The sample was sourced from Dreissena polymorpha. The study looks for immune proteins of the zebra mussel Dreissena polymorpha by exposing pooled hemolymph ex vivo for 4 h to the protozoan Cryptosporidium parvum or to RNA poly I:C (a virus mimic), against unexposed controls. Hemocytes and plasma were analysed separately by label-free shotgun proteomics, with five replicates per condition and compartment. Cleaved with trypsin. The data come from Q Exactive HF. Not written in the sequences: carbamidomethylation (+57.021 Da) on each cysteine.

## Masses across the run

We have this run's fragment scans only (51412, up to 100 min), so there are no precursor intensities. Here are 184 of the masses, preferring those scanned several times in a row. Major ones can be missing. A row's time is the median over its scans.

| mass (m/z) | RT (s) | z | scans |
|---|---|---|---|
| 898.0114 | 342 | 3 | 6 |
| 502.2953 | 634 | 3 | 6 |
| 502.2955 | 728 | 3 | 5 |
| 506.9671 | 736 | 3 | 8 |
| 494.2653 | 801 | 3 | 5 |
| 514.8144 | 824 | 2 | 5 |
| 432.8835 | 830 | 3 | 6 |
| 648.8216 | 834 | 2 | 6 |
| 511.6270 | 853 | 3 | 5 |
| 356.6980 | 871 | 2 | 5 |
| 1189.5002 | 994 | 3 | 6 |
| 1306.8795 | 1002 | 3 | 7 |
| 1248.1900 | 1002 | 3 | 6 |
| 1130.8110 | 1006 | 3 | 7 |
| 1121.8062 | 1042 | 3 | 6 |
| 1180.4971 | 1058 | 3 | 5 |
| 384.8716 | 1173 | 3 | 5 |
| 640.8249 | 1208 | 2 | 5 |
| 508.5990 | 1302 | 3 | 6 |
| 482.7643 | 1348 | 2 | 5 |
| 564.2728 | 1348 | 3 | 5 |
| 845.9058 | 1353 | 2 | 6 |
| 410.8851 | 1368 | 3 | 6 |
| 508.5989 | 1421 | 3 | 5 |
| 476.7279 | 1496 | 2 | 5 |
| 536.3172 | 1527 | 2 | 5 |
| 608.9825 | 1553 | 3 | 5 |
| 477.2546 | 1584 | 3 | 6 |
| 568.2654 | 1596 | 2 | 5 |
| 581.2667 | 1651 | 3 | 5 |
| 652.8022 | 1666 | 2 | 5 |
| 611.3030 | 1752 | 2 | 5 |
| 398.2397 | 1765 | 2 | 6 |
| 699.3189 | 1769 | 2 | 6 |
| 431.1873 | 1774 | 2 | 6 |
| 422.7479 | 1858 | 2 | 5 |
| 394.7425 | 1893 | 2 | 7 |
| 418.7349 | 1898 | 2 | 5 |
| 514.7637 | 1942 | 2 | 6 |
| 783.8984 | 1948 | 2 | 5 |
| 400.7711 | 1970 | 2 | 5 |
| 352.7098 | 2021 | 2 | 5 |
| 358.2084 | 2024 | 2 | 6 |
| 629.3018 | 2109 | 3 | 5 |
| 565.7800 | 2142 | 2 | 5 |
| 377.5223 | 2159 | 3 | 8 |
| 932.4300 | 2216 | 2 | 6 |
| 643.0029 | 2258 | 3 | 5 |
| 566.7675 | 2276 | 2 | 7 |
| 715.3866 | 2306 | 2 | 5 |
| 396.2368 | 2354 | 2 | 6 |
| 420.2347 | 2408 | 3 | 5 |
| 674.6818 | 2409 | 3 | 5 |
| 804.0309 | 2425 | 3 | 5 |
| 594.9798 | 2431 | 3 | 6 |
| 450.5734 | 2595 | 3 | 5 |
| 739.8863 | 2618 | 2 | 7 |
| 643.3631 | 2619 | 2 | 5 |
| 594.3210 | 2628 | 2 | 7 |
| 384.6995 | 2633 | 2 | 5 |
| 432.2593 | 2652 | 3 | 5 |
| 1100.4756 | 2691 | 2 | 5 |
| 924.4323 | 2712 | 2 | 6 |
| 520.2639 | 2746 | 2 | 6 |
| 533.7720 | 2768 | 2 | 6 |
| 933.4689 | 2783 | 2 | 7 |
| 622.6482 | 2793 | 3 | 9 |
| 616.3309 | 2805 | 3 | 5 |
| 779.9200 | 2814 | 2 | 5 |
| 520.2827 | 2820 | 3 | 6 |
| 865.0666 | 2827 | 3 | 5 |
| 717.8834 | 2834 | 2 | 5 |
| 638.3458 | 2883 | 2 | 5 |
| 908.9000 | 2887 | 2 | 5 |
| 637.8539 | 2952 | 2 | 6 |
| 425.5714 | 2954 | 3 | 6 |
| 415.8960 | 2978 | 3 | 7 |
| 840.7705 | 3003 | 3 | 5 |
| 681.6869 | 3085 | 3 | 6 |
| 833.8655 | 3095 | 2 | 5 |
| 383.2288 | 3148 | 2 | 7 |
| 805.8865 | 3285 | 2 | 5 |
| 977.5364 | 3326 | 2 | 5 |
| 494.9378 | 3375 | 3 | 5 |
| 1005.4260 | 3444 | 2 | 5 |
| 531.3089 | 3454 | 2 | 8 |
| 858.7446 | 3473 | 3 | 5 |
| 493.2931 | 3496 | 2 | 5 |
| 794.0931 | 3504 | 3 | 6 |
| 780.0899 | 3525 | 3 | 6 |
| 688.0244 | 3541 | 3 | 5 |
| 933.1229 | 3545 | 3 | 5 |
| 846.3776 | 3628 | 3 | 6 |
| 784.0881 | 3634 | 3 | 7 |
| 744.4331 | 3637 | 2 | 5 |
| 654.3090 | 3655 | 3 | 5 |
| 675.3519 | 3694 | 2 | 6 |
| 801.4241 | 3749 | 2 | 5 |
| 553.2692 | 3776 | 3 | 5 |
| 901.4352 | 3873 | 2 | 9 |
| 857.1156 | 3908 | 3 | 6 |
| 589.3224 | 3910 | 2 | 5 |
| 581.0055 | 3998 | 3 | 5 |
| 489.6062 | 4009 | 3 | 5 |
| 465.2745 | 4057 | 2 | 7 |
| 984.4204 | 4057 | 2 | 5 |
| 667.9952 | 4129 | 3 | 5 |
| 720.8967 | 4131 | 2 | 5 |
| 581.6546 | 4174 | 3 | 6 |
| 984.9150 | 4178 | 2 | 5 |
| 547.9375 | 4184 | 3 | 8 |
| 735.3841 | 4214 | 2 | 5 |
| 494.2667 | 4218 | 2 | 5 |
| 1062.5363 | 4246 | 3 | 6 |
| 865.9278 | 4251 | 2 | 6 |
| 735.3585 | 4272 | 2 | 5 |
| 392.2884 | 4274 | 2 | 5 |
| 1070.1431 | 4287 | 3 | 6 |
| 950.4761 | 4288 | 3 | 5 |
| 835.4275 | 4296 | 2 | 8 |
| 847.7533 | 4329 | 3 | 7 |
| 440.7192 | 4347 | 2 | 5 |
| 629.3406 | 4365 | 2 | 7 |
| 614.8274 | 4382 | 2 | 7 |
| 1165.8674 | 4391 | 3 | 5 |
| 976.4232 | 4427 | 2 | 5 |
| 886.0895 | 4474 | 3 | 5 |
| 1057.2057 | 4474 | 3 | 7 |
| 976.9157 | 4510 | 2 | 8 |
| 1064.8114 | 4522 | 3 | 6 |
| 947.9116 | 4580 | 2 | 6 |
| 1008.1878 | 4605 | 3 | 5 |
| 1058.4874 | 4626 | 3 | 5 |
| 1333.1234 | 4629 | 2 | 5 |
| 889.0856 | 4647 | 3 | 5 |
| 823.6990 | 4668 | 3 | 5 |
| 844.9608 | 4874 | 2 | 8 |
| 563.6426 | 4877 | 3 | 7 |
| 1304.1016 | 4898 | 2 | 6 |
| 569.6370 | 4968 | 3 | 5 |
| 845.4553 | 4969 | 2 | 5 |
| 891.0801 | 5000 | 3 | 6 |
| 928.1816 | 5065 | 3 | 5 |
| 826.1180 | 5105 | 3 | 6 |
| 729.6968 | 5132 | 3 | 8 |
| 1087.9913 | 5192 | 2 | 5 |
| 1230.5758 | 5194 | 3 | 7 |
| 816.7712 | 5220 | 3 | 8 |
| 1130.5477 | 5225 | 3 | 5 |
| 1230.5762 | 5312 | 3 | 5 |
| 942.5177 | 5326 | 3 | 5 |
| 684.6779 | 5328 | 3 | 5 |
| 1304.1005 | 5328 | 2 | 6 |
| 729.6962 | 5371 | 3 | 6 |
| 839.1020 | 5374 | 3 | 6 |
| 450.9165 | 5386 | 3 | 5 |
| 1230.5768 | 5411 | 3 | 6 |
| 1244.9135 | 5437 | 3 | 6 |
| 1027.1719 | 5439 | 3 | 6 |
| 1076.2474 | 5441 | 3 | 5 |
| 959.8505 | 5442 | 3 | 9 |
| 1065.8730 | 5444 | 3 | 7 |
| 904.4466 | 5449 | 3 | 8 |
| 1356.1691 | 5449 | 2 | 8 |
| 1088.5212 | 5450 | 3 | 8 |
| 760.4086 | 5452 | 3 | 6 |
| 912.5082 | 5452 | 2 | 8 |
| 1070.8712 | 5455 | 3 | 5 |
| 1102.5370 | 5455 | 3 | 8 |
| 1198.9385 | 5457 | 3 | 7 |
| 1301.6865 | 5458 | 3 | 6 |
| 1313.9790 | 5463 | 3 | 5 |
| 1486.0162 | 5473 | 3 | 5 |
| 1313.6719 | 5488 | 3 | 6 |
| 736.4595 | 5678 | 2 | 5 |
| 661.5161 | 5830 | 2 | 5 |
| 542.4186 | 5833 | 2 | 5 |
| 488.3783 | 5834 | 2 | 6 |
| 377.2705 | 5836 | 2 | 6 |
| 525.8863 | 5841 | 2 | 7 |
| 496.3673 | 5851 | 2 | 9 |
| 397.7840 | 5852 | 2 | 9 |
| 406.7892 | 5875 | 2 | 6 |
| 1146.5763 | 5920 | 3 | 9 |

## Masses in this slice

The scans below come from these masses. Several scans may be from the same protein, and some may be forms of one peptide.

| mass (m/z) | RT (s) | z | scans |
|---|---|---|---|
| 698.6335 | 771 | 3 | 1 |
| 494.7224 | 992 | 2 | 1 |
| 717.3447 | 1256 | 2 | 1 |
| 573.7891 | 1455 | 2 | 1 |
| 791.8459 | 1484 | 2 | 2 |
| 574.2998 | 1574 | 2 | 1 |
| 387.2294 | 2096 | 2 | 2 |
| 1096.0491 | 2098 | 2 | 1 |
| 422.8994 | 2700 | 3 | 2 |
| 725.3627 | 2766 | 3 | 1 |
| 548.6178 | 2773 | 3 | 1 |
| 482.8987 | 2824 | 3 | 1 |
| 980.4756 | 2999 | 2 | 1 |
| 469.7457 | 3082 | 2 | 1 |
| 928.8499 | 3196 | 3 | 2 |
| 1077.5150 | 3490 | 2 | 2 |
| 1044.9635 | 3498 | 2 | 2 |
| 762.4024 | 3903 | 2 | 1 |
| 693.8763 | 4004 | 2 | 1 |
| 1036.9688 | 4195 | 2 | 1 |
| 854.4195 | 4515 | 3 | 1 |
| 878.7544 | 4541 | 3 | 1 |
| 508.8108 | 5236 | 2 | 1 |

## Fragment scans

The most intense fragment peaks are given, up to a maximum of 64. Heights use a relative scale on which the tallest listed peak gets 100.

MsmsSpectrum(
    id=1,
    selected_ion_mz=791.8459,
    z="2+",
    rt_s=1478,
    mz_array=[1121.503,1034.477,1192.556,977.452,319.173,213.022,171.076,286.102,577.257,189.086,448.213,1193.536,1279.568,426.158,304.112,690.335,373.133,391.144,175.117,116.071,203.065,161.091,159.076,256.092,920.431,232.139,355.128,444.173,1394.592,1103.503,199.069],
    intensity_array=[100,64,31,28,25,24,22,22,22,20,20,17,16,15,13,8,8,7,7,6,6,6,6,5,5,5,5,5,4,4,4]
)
Fragment assignments: y1+ +R 175.117; y2+ +G 232.139; y3+ +S 319.173; y4+ +E 448.213; y5+ +E 577.257; y6+ +L 690.335; y8+ +ET 920.431; y9+ +G 977.452; y10+ +G 1034.477; y11+ +S 1121.503; y12+ +A 1192.556; y13+ +S 1279.568; y14+ +D 1394.592; b2+ +ST 189.086; b3+ +D 304.112; b4+ +S 391.144; y11-H2O+ 1103.503; b2-H2O+ 171.076; b3-H2O+ 286.102; b4-H2O+ 373.133; b5-H2O+ 444.173; a2+ 161.091; internal SA 159.076; internal DS 203.065
Top candidate: STDSASGGETLEESGR
Certainty: very high

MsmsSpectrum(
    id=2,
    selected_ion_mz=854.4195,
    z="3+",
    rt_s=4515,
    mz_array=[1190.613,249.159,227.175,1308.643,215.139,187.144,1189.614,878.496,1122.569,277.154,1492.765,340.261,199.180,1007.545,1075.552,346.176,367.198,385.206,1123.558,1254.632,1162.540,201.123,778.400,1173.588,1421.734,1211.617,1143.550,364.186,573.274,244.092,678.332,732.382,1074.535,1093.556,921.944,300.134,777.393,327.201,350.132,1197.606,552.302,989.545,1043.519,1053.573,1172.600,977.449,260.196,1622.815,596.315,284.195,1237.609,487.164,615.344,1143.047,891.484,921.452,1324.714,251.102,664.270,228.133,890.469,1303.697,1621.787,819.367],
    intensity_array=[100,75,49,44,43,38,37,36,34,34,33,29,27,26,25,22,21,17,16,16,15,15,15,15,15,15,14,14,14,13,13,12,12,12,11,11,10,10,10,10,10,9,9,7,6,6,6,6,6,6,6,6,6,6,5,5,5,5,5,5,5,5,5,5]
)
Fragment assignments: y2+ +IK 260.196; y4+ +EY 552.302; y7+ +PTK 878.496; y8+ +E 1007.545; y9+ +D 1122.569; y10+ +W 1308.643; y11+ +L 1421.734; y12+ +A 1492.765; y13+ +E 1621.787; y15++ +GY 921.452; y19++ 1143.047; b2+ +IY 277.154; b3+ +S 364.186; y16-NH3++ 977.449; b3-H2O+ 346.176; a2+ 249.159; internal PTK 327.201; internal EGY 350.132; y19++ isotope 1143.550
Top candidate: IYSLNEGYEALWDEPTKEYIK
Certainty: very high

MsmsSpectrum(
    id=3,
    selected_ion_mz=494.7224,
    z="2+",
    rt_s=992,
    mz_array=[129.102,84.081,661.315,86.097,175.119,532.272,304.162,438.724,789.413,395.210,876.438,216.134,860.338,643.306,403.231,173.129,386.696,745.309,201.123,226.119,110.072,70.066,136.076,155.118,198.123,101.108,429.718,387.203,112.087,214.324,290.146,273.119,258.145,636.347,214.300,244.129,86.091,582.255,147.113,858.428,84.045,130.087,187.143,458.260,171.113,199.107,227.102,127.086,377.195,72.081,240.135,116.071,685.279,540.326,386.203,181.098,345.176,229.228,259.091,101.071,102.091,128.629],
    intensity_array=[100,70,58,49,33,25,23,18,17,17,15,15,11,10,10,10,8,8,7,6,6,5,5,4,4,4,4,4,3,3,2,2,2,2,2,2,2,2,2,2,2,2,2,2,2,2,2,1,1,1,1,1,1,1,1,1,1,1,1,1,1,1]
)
Fragment assignments: y1+ +R 175.119; y2+ +E 304.162; y4+ +YD 582.255; y5+ +Y 745.309; y6+ +D 860.338; b2+ +KD 244.129; b5+ +YYD 685.279; b2-H2O+ 226.119; b2-NH3+ 227.102; a1+ 101.108; a2+ 216.134; immonium E-H2O 84.045; immonium K-NH3 84.081; immonium R-NH3 112.087; immonium Y 136.076
Top candidate: KDYYDER
Certainty: very high

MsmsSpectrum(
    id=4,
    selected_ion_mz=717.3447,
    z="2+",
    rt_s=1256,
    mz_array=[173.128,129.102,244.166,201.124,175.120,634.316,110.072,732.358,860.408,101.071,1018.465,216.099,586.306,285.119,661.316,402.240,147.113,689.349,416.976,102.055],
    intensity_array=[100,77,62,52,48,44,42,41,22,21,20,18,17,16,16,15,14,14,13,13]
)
Fragment assignments: y1+ +K 147.113; y2+ +P 244.166; y4+ +GT 402.240; y7+ +GSD 661.316; y8+ +A 732.358; y9+ +Q 860.408; y11+ +SA 1018.465; b2+ +SI 201.124; y1-H2O+ 129.102; a2+ 173.128; internal TN 216.099; immonium Q 101.071
Top candidate: SITNSAQAGSDGTPK
Certainty: very high

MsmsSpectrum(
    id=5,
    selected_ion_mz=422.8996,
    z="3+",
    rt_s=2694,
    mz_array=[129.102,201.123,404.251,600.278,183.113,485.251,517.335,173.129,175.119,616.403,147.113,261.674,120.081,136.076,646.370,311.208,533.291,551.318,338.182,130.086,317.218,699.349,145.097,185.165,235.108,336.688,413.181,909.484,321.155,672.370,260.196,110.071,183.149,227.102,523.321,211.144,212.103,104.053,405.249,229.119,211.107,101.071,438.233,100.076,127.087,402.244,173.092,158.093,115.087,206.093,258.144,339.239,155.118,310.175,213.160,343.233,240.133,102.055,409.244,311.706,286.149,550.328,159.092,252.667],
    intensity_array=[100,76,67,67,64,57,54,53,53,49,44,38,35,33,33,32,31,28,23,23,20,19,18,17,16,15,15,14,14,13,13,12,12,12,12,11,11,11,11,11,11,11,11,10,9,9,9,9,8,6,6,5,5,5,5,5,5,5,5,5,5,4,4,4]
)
Fragment assignments: none
Top candidate: not identified

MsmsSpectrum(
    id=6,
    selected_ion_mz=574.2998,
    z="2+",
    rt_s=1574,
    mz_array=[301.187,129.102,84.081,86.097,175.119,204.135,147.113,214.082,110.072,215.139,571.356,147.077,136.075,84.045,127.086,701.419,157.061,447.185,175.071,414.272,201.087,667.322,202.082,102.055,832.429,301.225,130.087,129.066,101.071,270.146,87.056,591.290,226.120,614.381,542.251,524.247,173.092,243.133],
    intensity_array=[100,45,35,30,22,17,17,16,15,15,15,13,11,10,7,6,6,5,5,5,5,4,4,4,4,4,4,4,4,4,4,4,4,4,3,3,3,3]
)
Fragment assignments: y1+ +K 147.113; y2+ +G 204.135; y3+ +P 301.187; y4+ +I 414.272; y7+ +STV 701.419; b2+ +SS 175.071; b5+ +SNA 447.185; y1-H2O+ 129.102; y1-NH3+ 130.087; b2-H2O+ 157.061; a2+ 147.077; internal SN 202.082; immonium K-NH3 84.081; immonium L/I 86.097; immonium N 87.056
Top candidate: SSSNASTVIPGK
Certainty: very high

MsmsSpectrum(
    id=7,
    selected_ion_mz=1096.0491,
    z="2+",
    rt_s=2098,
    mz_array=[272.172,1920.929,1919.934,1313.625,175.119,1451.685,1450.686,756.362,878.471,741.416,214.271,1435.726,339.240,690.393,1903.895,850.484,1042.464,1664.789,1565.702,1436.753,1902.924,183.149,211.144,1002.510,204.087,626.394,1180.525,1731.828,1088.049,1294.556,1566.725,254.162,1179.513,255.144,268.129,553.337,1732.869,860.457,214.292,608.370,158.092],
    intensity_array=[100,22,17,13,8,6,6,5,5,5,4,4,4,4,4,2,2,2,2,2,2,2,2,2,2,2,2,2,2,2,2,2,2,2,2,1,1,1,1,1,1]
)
Fragment assignments: y1+ +R 175.119; y2+ +P 272.172; y7+ 756.362; y12+ 1313.625; y13+ +H 1450.686; y14+ +D 1565.702; y15+ +V 1664.789; b6+ 626.394; b7+ +D 741.416; b8+ +H 878.471; b13+ 1435.726; b18+ 1919.934; y1-NH3+ 158.092; y2-H2O+ 254.162; y2-NH3+ 255.144; b3-H2O+ 268.129; b6-H2O+ 608.370; b8-H2O+ 860.457; b18-NH3+ 1902.924; a8+ 850.484; internal PI-CO 183.149; internal PI 211.144; internal PIK 339.240; internal PIKVD 553.337; internal PIKVDH 690.393; y13+ isotope 1451.685; b18+ isotope 1920.929
Top candidate: STPIKVDHPNQFAPQGSDPR
Certainty: high

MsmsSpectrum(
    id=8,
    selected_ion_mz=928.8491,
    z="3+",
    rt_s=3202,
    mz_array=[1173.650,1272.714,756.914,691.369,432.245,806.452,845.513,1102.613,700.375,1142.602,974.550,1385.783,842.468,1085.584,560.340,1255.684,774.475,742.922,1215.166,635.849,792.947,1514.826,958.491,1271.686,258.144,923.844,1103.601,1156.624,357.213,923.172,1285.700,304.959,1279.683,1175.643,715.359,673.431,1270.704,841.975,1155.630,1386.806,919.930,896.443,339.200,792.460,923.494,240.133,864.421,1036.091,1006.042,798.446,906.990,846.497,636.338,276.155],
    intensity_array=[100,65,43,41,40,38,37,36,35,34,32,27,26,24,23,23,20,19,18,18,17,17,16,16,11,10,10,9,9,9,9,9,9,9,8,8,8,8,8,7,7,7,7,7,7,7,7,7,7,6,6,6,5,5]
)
Fragment assignments: none
Top candidate: unassigned

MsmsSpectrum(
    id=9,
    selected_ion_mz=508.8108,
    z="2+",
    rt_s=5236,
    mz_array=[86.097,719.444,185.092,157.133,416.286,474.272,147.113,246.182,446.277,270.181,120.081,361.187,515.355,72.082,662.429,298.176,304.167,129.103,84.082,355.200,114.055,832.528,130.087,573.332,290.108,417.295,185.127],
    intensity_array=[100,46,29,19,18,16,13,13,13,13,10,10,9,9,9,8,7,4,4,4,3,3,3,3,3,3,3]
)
Fragment assignments: y1+ +K 147.113; y2+ +V 246.182; y4+ +GL 416.286; y5+ +V 515.355; y6+ +F 662.429; y7+ +G 719.444; y8+ +L 832.528; b1+ +[Acetyl]-A 114.055; b2+ +A 185.092; b3+ +L 298.176; b4+ +G 355.200; y1-H2O+ 129.103; y1-NH3+ 130.087; a3+ 270.181; internal AL-CO 157.133; internal AL 185.127; internal GFV 304.167; internal GFVG 361.187; immonium V 72.082; immonium K-NH3 84.082; immonium L/I 86.097; immonium F 120.081
Top candidate: [Acetyl]-AALGFVGLVK
Certainty: very high

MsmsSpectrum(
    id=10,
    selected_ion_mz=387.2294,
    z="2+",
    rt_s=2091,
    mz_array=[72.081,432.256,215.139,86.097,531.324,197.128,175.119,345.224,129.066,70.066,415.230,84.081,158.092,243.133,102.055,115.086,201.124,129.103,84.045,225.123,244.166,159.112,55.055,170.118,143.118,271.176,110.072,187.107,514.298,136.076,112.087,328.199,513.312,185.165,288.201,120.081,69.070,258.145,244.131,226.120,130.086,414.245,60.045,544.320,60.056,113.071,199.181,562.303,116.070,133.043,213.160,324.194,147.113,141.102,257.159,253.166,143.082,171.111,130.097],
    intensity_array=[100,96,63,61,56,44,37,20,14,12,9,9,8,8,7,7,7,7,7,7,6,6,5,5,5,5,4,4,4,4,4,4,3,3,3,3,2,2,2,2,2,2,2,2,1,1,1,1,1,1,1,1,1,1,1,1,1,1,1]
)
Fragment assignments: y1+ +R 175.119; y2+ +I 288.201; y3+ +G 345.224; y4+ +S 432.256; b2+ +IV 213.160; y1-NH3+ 158.092; y2-NH3+ 271.176; y3-NH3+ 328.199; y4-H2O+ 414.245; y4-NH3+ 415.230; b3-H2O+ 324.194; a2+ 185.165; internal GI-CO 143.118; internal GI 171.111; internal SGI 258.145; immonium S 60.045; immonium V 72.081; immonium E-H2O 84.045; immonium L/I 86.097; immonium E 102.055; immonium R-NH3 112.087
Top candidate: IVESGIR
Certainty: very low
Other possibilities: VIESGIR [very low]

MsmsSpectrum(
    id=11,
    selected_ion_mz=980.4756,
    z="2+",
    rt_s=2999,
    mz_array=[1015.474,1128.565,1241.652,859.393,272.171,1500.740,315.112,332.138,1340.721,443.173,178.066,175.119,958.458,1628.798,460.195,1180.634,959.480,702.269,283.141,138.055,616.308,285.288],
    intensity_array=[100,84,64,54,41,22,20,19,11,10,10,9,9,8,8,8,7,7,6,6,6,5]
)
Fragment assignments: none
Top candidate: unknown

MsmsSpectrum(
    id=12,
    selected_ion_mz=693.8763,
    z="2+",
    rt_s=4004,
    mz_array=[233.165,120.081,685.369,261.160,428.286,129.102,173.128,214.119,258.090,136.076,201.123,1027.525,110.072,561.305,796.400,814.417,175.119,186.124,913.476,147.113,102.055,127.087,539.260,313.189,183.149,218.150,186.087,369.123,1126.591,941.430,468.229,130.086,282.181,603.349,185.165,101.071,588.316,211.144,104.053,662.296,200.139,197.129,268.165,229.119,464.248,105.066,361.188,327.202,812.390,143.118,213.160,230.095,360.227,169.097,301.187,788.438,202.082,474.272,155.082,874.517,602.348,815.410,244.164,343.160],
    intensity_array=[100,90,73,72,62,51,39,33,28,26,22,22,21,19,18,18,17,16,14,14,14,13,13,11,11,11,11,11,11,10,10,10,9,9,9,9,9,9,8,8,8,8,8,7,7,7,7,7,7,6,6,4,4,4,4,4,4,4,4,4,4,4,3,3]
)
Fragment assignments: y1+ +K 147.113; y2+ +A 218.150; y4+ +PL 428.286; y5+ +C 588.316; y6+ +P 685.369; y7+ +E 814.417; y8+ +V 913.476; y9+ +N 1027.525; y10+ +V 1126.591; b2+ +FL 261.160; b3+ +V 360.227; b4+ +N 474.272; y1-H2O+ 129.102; y1-NH3+ 130.086; y2-H2O+ 200.139; y2-NH3+ 201.123; y7-H2O+ 796.400; a2+ 233.165; internal PL-CO 183.149; internal LV-CO 185.165; internal VN-CO 186.124; internal PL 211.144; internal LV 213.160; internal VN 214.119; internal VE 229.119; internal PC-CO 230.095; internal PC 258.090; internal PLA 282.181; internal VNV 313.189; internal LVN 327.202; internal NVE 343.160; internal PCPL 468.229; immonium E 102.055; immonium F 120.081
Top candidate: FLVNVEPCPLAK
Certainty: very high

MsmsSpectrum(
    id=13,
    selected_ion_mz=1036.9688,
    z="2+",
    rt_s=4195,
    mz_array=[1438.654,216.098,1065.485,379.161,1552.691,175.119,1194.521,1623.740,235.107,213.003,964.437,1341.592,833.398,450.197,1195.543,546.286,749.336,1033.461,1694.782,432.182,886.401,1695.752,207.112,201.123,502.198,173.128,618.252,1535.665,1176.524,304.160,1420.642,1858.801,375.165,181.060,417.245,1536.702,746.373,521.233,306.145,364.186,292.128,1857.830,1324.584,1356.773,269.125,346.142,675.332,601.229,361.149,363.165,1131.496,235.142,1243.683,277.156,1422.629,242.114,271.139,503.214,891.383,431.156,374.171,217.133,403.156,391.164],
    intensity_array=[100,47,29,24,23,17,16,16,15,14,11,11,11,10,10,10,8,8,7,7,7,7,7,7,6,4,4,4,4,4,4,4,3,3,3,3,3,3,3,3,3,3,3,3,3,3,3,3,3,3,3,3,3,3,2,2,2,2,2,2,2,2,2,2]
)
Fragment assignments: y1+ +R 175.119; y2+ +E 304.160; y3+ +I 417.245; y4+ +E 546.286; y5+ +E 675.332; y6+ +A 746.373; y7+ +S 833.398; y8+ +M 964.437; y9+ +T 1065.485; y10+ +E 1194.521; y11+ +F 1341.592; y12+ +P 1438.654; y13+ +N 1552.691; y14+ +A 1623.740; y15+ +A 1694.782; y16+ +Y 1857.830; b2+ +SQ 216.098; b3+ +Y 379.161; b4+ +A 450.197; b5+ +A 521.233; y10-H2O+ 1176.524; y11-NH3+ 1324.584; y12-H2O+ 1420.642; y13-NH3+ 1535.665; b3-H2O+ 361.149; b4-H2O+ 432.182; b6-NH3+ 618.252; internal YA-CO 207.112; internal YA 235.107; internal QY 292.128; internal YAA 306.145; internal QYA 363.165; internal PFE 374.171; internal TMSA 391.164
Top candidate: SQYAANPFETMSAEEIER
Certainty: very high

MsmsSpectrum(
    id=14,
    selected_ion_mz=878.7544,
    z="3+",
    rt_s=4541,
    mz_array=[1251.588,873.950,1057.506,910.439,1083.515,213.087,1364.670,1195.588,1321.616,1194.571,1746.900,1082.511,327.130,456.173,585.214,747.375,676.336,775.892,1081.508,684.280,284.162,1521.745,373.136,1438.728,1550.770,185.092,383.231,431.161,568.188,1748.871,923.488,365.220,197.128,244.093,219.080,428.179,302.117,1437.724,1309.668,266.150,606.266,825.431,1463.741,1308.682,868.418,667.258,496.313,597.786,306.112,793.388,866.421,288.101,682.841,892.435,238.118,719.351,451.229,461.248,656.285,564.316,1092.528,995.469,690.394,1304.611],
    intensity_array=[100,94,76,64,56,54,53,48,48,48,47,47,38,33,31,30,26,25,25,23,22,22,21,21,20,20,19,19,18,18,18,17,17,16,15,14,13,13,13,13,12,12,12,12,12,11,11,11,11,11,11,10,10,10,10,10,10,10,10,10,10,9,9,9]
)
Fragment assignments: y4+ 461.248; y6+ +SQ 676.336; y7+ +A 747.375; y8+ +Y 910.439; y9+ +F 1057.506; y10+ +H 1194.571; y10++ 597.786; y11+ +G 1251.588; y12+ +L 1364.670; y12++ 682.841; y13+ +V 1463.741; y14+ +S 1550.770; y14++ 775.892; y15++ +V 825.431; y16+ +P 1746.900; y16++ 873.950; y17++ +V 923.488; y8-H2O+ 892.435; internal PD-CO 185.092; internal VP 197.128; internal PD 213.087; internal NE 244.093; internal PVS-H2O 266.150; internal PVS 284.162; internal PDN 327.130; internal NEE 373.136; internal VPVS 383.231; internal PDNE 456.173; internal PVSVL 496.313; internal PDNEE 585.214; internal PDNEEV 684.280
Top candidate: GFPDNEEVPVSVLGHFYASQSAQR
Certainty: very high

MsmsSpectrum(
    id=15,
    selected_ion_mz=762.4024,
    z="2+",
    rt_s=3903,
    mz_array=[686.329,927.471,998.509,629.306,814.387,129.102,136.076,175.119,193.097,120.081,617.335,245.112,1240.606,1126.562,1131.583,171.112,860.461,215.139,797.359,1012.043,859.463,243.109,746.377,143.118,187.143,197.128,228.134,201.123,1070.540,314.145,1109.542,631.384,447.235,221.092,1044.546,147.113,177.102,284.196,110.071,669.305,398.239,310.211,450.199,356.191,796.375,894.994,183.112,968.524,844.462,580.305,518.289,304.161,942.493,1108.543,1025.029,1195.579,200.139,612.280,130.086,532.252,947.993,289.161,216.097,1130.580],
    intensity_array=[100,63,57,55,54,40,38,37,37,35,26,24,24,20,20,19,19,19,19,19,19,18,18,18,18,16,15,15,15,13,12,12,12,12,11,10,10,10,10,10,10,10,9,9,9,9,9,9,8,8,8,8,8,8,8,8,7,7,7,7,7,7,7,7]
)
Fragment assignments: y1+ +R 175.119; y2+ +E 304.161; y4+ +PM 532.252; y5+ +P 629.306; y6+ +G 686.329; y7+ +Q 814.387; y8+ +L 927.471; y9+ +A 998.509; y10+ +Q 1126.562; y11+ +N 1240.606; b2+ +GL 171.112; b3+ +L 284.196; b4+ +N 398.239; y5-NH3+ 612.280; y6-NH3+ 669.305; y7-H2O+ 796.375; y7-NH3+ 797.359; y10-NH3+ 1109.542; b6-NH3+ 580.305; a2+ 143.118; internal LN-CO 200.139; internal LN 228.134; internal NQ 243.109; internal NQA 314.145; internal LNQ 356.191
Top candidate: GLLNQALQGPPMER
Certainty: very high

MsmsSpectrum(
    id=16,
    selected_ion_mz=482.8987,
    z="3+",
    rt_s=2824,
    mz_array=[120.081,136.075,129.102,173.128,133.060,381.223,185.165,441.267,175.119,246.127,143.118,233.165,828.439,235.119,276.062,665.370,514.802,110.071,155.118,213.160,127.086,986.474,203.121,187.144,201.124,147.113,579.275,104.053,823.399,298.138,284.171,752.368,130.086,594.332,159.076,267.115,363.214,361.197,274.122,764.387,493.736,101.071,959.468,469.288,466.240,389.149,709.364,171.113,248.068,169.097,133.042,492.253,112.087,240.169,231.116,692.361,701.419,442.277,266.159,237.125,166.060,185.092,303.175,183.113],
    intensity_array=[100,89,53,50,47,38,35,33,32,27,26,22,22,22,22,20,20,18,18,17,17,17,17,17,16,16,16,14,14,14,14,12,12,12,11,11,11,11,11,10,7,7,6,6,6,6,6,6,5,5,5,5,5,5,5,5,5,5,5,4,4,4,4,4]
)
Fragment assignments: y1+ +K 147.113; y2+ +H 284.171; y3+ +P 381.223; y6+ +GVQ 665.370; y7+ +Y 828.439; y8+ +M 959.468; b2+ +DC 276.062; b3+ +L 389.149; y1-H2O+ 129.102; y1-NH3+ 130.086; y2-H2O+ 266.159; y3-H2O+ 363.214; y4-NH3+ 492.253; a2+ 248.068; immonium Q 101.071; immonium M 104.053; immonium H 110.071; immonium C(cam) 133.042; immonium Y 136.075
Top candidate: DCLVMYGVQPHK
Certainty: very high

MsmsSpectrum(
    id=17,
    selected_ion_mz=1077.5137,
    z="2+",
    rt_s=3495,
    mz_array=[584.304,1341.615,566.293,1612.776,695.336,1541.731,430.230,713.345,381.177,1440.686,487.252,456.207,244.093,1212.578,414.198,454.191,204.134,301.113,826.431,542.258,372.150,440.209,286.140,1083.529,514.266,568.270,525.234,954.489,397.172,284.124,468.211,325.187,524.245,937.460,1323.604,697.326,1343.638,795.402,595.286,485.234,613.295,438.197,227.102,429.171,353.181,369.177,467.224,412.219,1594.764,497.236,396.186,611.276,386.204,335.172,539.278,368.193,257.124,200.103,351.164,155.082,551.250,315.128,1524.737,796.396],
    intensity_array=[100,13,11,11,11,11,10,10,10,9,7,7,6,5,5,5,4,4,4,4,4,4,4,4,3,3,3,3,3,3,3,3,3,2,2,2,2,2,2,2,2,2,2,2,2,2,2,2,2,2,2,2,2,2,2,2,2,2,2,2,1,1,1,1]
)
Fragment assignments: y2+ +GK 204.134; y4+ +PE 430.230; y5+ +G 487.252; y6+ +P 584.304; y7+ +E 713.345; y8+ +L 826.431; y9+ +Q 954.489; y10+ +E 1083.529; y11+ +E 1212.578; y12+ +E 1341.615; y13+ +V 1440.686; y14+ +T 1541.731; y15+ +A 1612.776; b3+ +GAQ 257.124; b4+ +D 372.150; b5+ +G 429.171; b6+ +L 542.258; b7+ +A 613.295; y4-H2O+ 412.219; y6-H2O+ 566.293; y7-H2O+ 695.336; y9-NH3+ 937.460; y12-H2O+ 1323.604; y15-H2O+ 1594.764; b6-H2O+ 524.245; b6-NH3+ 525.234; b7-H2O+ 595.286; b9-H2O+ 795.402; internal PG 155.082; internal AQ 200.103; internal EP 227.102; internal QD 244.093; internal EPG 284.124; internal DGL 286.140; internal QDG 301.113; internal AQD 315.128; internal EPGP 381.177; internal QDGL 414.198; internal PGPEG 438.197
Top candidate: GAQDGLATVEEEQLEPGPEGK
Certainty: very high

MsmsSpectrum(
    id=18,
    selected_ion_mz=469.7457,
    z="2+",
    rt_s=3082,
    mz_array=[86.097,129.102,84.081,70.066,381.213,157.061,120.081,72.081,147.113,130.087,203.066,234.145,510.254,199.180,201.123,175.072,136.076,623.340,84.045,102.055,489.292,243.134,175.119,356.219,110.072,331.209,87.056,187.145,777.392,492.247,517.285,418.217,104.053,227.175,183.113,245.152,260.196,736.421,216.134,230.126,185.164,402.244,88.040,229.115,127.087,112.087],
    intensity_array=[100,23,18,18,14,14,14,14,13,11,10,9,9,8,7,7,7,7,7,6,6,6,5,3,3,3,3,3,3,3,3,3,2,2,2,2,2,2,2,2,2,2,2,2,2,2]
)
Fragment assignments: y1+ +K 147.113; y2+ +S 234.145; y3+ +F 381.213; y4+ +E 510.254; y5+ +I 623.340; y6+ +L 736.421; b2+ +SD 203.066; y1-H2O+ 129.102; y1-NH3+ 130.087; y2-H2O+ 216.134; y4-H2O+ 492.247; a2+ 175.072; internal LI-CO 199.180; internal LI 227.175; internal IE 243.134; internal LIE 356.219; immonium E-H2O 84.045; immonium K-NH3 84.081; immonium L/I 86.097; immonium D 88.040; immonium E 102.055; immonium F 120.081
Top candidate: SDLIEFSK
Certainty: very high

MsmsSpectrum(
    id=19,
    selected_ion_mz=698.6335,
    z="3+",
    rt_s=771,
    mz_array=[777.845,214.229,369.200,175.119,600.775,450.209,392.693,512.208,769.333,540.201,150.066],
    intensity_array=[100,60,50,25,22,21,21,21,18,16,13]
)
Fragment assignments: y1+ +R 175.119; y3+ +GH 369.200; y7++ 392.693; y8++ +D 450.209; y11++ +VSD 600.775; y15++ 777.845; b5+ 540.201; y15-NH3++ 769.333; a5+ 512.208
Top candidate: GEESHPAADVSDDGRSDGHR
Certainty: high

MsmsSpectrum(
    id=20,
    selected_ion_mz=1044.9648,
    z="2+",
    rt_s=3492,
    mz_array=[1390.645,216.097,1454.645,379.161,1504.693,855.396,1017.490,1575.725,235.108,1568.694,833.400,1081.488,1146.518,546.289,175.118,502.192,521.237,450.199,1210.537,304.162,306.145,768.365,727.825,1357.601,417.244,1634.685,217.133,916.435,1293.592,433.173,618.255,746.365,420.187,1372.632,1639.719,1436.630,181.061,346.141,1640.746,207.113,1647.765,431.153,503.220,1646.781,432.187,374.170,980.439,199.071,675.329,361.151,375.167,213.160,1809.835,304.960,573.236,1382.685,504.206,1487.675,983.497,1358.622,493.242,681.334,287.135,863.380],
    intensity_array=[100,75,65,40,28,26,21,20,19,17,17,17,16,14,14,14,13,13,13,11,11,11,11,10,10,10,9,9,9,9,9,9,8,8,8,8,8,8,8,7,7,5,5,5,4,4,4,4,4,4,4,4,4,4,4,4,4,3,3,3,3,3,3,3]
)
Against scan 13, this peptide measures about 15.99 Da heavier. Shared peaks include scan 13's b5+, y1+, y2+, y3+, y4+, y5+, y6+ and y7+. Shifted by that mass: scan 13's y8+ to 980.439, y9+ to 1081.488, y10+ to 1210.537, y11+ to 1357.601, y12+ to 1454.645.
Fragment assignments: y1+ +R 175.118; y2+ +E 304.162; y3+ +I 417.244; y4+ +E 546.289; y5+ +E 675.329; y6+ +A 746.365; y7+ +S 833.400; y8+ +M[Oxidation] 980.439; y9+ +T 1081.488; y10+ +E 1210.537; y11+ +F 1357.601; y12+ +P 1454.645; y12++ 727.825; y13+ +N 1568.694; y14+ +A 1639.719; b2+ +SQ 216.097; b3+ +Y 379.161; b4+ +A 450.199; b5+ +A 521.237; y2-NH3+ 287.135; y8-CH4SO+ 916.435; y9-CH4SO+ 1017.490; y11-CH4SO+ 1293.592; y12-CH4SO+ 1390.645; y12-H2O+ 1436.630; y13-CH4SO+ 1504.693; y14-CH4SO+ 1575.725; y16-CH4SO+ 1809.835; b2-NH3+ 199.071; b3-H2O+ 361.151; b4-H2O+ 432.187; b4-NH3+ 433.173; b5-H2O+ 503.220; b5-NH3+ 504.206; b6-NH3+ 618.255; a5+ 493.242; internal YA-CO 207.113; internal YA 235.108; internal YAA 306.145; internal PFE 374.170; internal YAAN 420.187
Top candidate: SQYAANPFETM[Oxidation]SAEEIER
Certainty: very high

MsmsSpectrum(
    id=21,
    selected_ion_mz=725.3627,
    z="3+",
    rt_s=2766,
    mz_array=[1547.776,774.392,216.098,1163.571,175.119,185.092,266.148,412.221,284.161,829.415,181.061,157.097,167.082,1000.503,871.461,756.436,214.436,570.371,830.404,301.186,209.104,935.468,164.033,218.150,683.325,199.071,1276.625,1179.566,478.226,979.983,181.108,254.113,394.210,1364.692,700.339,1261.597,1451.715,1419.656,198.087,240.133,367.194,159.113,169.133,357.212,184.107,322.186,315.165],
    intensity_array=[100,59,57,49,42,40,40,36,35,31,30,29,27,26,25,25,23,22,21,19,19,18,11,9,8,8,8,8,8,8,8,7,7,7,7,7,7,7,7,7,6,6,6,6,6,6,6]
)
Fragment assignments: y2+ +AK 218.150; y3++ +V 159.113; y5+ +RP 570.371; y7+ +AD 756.436; y8+ +D 871.461; y9+ +E 1000.503; y10+ +Y 1163.571; y14+ 1547.776; y14++ 774.392; y18++ 979.983; b2+ +SQ 216.098; y15-H2O++ 829.415; b2-H2O+ 198.087; b2-NH3+ 199.071; internal PS-CO 157.097; internal PS-H2O 167.082; internal PS 185.092; internal PSV-H2O 266.148; internal PSV 284.161; internal SVQ 315.165; internal QPSV 412.221
Top candidate: SQPSVQPSSLYEDADRPVAK
Certainty: high

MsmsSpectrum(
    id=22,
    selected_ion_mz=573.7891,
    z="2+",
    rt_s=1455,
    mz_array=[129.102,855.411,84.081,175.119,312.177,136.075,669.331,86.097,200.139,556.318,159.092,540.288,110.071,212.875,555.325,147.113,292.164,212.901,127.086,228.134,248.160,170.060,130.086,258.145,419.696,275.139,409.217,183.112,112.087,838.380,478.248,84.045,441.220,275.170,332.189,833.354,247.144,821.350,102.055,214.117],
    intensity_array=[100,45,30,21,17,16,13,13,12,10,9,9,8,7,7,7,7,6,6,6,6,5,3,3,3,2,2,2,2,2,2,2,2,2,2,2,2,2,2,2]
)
Fragment assignments: y1+ +R 175.119; y2+ +H 312.177; y3+ +E 441.220; y4+ +V 540.288; y5+ +E 669.331; y6+ +W 855.411; b2+ +YK 292.164; b3+ +W 478.248; y6-NH3+ 838.380; y6-NH3++ 419.696; b2-NH3+ 275.139; immonium E-H2O 84.045; immonium K-NH3 84.081; immonium E 102.055; immonium H 110.071; immonium R-NH3 112.087; immonium Y 136.075; immonium W 159.092
Top candidate: YKWEVEHR
Certainty: very high

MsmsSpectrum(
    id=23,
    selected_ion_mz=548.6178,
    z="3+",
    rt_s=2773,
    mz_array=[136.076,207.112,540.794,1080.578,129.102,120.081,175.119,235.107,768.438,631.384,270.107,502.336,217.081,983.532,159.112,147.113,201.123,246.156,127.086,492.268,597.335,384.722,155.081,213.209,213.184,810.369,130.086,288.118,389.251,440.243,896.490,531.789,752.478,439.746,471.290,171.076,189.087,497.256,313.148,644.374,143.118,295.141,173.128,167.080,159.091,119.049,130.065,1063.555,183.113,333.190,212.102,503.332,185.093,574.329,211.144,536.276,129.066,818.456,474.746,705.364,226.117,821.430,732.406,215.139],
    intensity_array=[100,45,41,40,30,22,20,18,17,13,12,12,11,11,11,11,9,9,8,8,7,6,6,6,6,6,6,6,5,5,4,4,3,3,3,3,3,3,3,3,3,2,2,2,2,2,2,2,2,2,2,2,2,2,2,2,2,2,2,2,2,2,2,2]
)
Fragment assignments: y1+ +R 175.119; y3+ +TI 389.251; y4+ +L 502.336; y5+ +E 631.384; y6+ +H 768.438; y6++ 384.722; y7+ +Q 896.490; y8+ +S 983.532; y8++ 492.268; y9+ +P 1080.578; y9++ 540.794; y10++ +I 597.335; y12++ +TD 705.364; b2+ +YA 235.107; y7-H2O++ 439.746; y7-NH3++ 440.243; y9-NH3+ 1063.555; y9-H2O++ 531.789; a2+ 207.112; internal PS-H2O 167.080; internal PS 185.093; internal TD-CO 189.087; internal IP 211.144; internal LT 215.139; internal TD 217.081; internal ATD-H2O 270.107; internal ATD 288.118; internal PSQ-H2O 295.141; internal PSQ 313.148; immonium Y 136.076
Top candidate: YATDIPSQHELTIR
Certainty: very high

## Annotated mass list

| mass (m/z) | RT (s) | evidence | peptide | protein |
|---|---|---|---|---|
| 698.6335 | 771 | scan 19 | GEESHPAADVSDDGRSDGHR | Class II aldolase/adducin N-terminal domain-containing protein (A0A9D4ITJ5) |
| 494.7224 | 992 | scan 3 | KDYYDER | Class II aldolase/adducin N-terminal domain-containing protein (A0A9D4ITJ5) |
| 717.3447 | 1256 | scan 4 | SITNSAQAGSDGTPK | Uncharacterized protein (A0A9D4IVU8) |
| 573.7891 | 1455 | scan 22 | YKWEVEHR | Class II aldolase/adducin N-terminal domain-containing protein (A0A9D4ITJ5) |
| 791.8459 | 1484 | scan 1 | STDSASGGETLEESGR | Class II aldolase/adducin N-terminal domain-containing protein (A0A9D4ITJ5) |
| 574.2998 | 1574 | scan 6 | SSSNASTVIPGK | Uncharacterized protein (A0A9D4IVU8) |
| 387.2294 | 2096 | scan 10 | IVESGIR (only a guess) | - |
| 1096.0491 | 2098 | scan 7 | STPIKVDHPNQFAPQGSDPR | Class II aldolase/adducin N-terminal domain-containing protein (A0A9D4ITJ5) |
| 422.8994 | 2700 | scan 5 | unlabelled | - |
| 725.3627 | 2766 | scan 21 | SQPSVQPSSLYEDADRPVAK | Uncharacterized protein (A0A9D4IVU8) |
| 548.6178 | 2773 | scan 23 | YATDIPSQHELTIR | EH domain-binding protein 1 (A0A9D4LAH1) |
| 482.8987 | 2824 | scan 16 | DCLVMYGVQPHK | Caspase family p20 domain-containing protein (A0A9D4KL35) |
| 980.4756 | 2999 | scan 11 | unlabelled | - |
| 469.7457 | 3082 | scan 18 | SDLIEFSK | EH domain-binding protein 1 (A0A9D4LAH1) |
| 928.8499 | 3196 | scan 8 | unlabelled | - |
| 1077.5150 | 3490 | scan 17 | GAQDGLATVEEEQLEPGPEGK | Class II aldolase/adducin N-terminal domain-containing protein (A0A9D4ITJ5) |
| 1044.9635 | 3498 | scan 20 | SQYAANPFETM[Oxidation]SAEEIER | Class II aldolase/adducin N-terminal domain-containing protein (A0A9D4ITJ5) |
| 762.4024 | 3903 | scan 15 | GLLNQALQGPPMER | Uncharacterized protein (A0A9D4HHL6) |
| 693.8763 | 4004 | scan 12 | FLVNVEPCPLAK | Uncharacterized protein (A0A9D4IVU8) |
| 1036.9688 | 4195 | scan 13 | SQYAANPFETMSAEEIER | Class II aldolase/adducin N-terminal domain-containing protein (A0A9D4ITJ5) |
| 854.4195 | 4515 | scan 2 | IYSLNEGYEALWDEPTKEYIK | Fructose-1,6-bisphosphatase isozyme 2 (A0A9D4QM95) |
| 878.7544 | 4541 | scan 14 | GFPDNEEVPVSVLGHFYASQSAQR | Uncharacterized protein (A0A9D4HHL6) |
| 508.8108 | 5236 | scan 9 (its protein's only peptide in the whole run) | [Acetyl]-AALGFVGLVK | RRM domain-containing protein (A0A9D4EMS3) (rests on one peptide) |

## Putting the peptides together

- Scans 1, 3, 7, 13, 17, 19, 20 and 22: 7 peptides of Class II aldolase/adducin N-terminal domain-containing protein (DPMN_165753, A0A9D4ITJ5). These scans cover residues 320-339, 350-356, 420-466, 481-500 and 618-633 of its 685 residues.
- Scans 4, 6, 12 and 21: 4 peptides of Uncharacterized protein (DPMN_164669, A0A9D4IVU8). These scans cover residues 72-86, 167-178, 258-269 and 684-703 of its 725 residues.
- Scans 14 and 15: 2 peptides of Uncharacterized protein (DPMN_062237, A0A9D4HHL6). These scans cover residues 16-39 and 43-56 of its 71 residues.
- Scans 18 and 23: 2 peptides of EH domain-binding protein 1 (DPMN_097012, A0A9D4LAH1). These scans cover residues 123-136 and 498-505 of its 525 residues.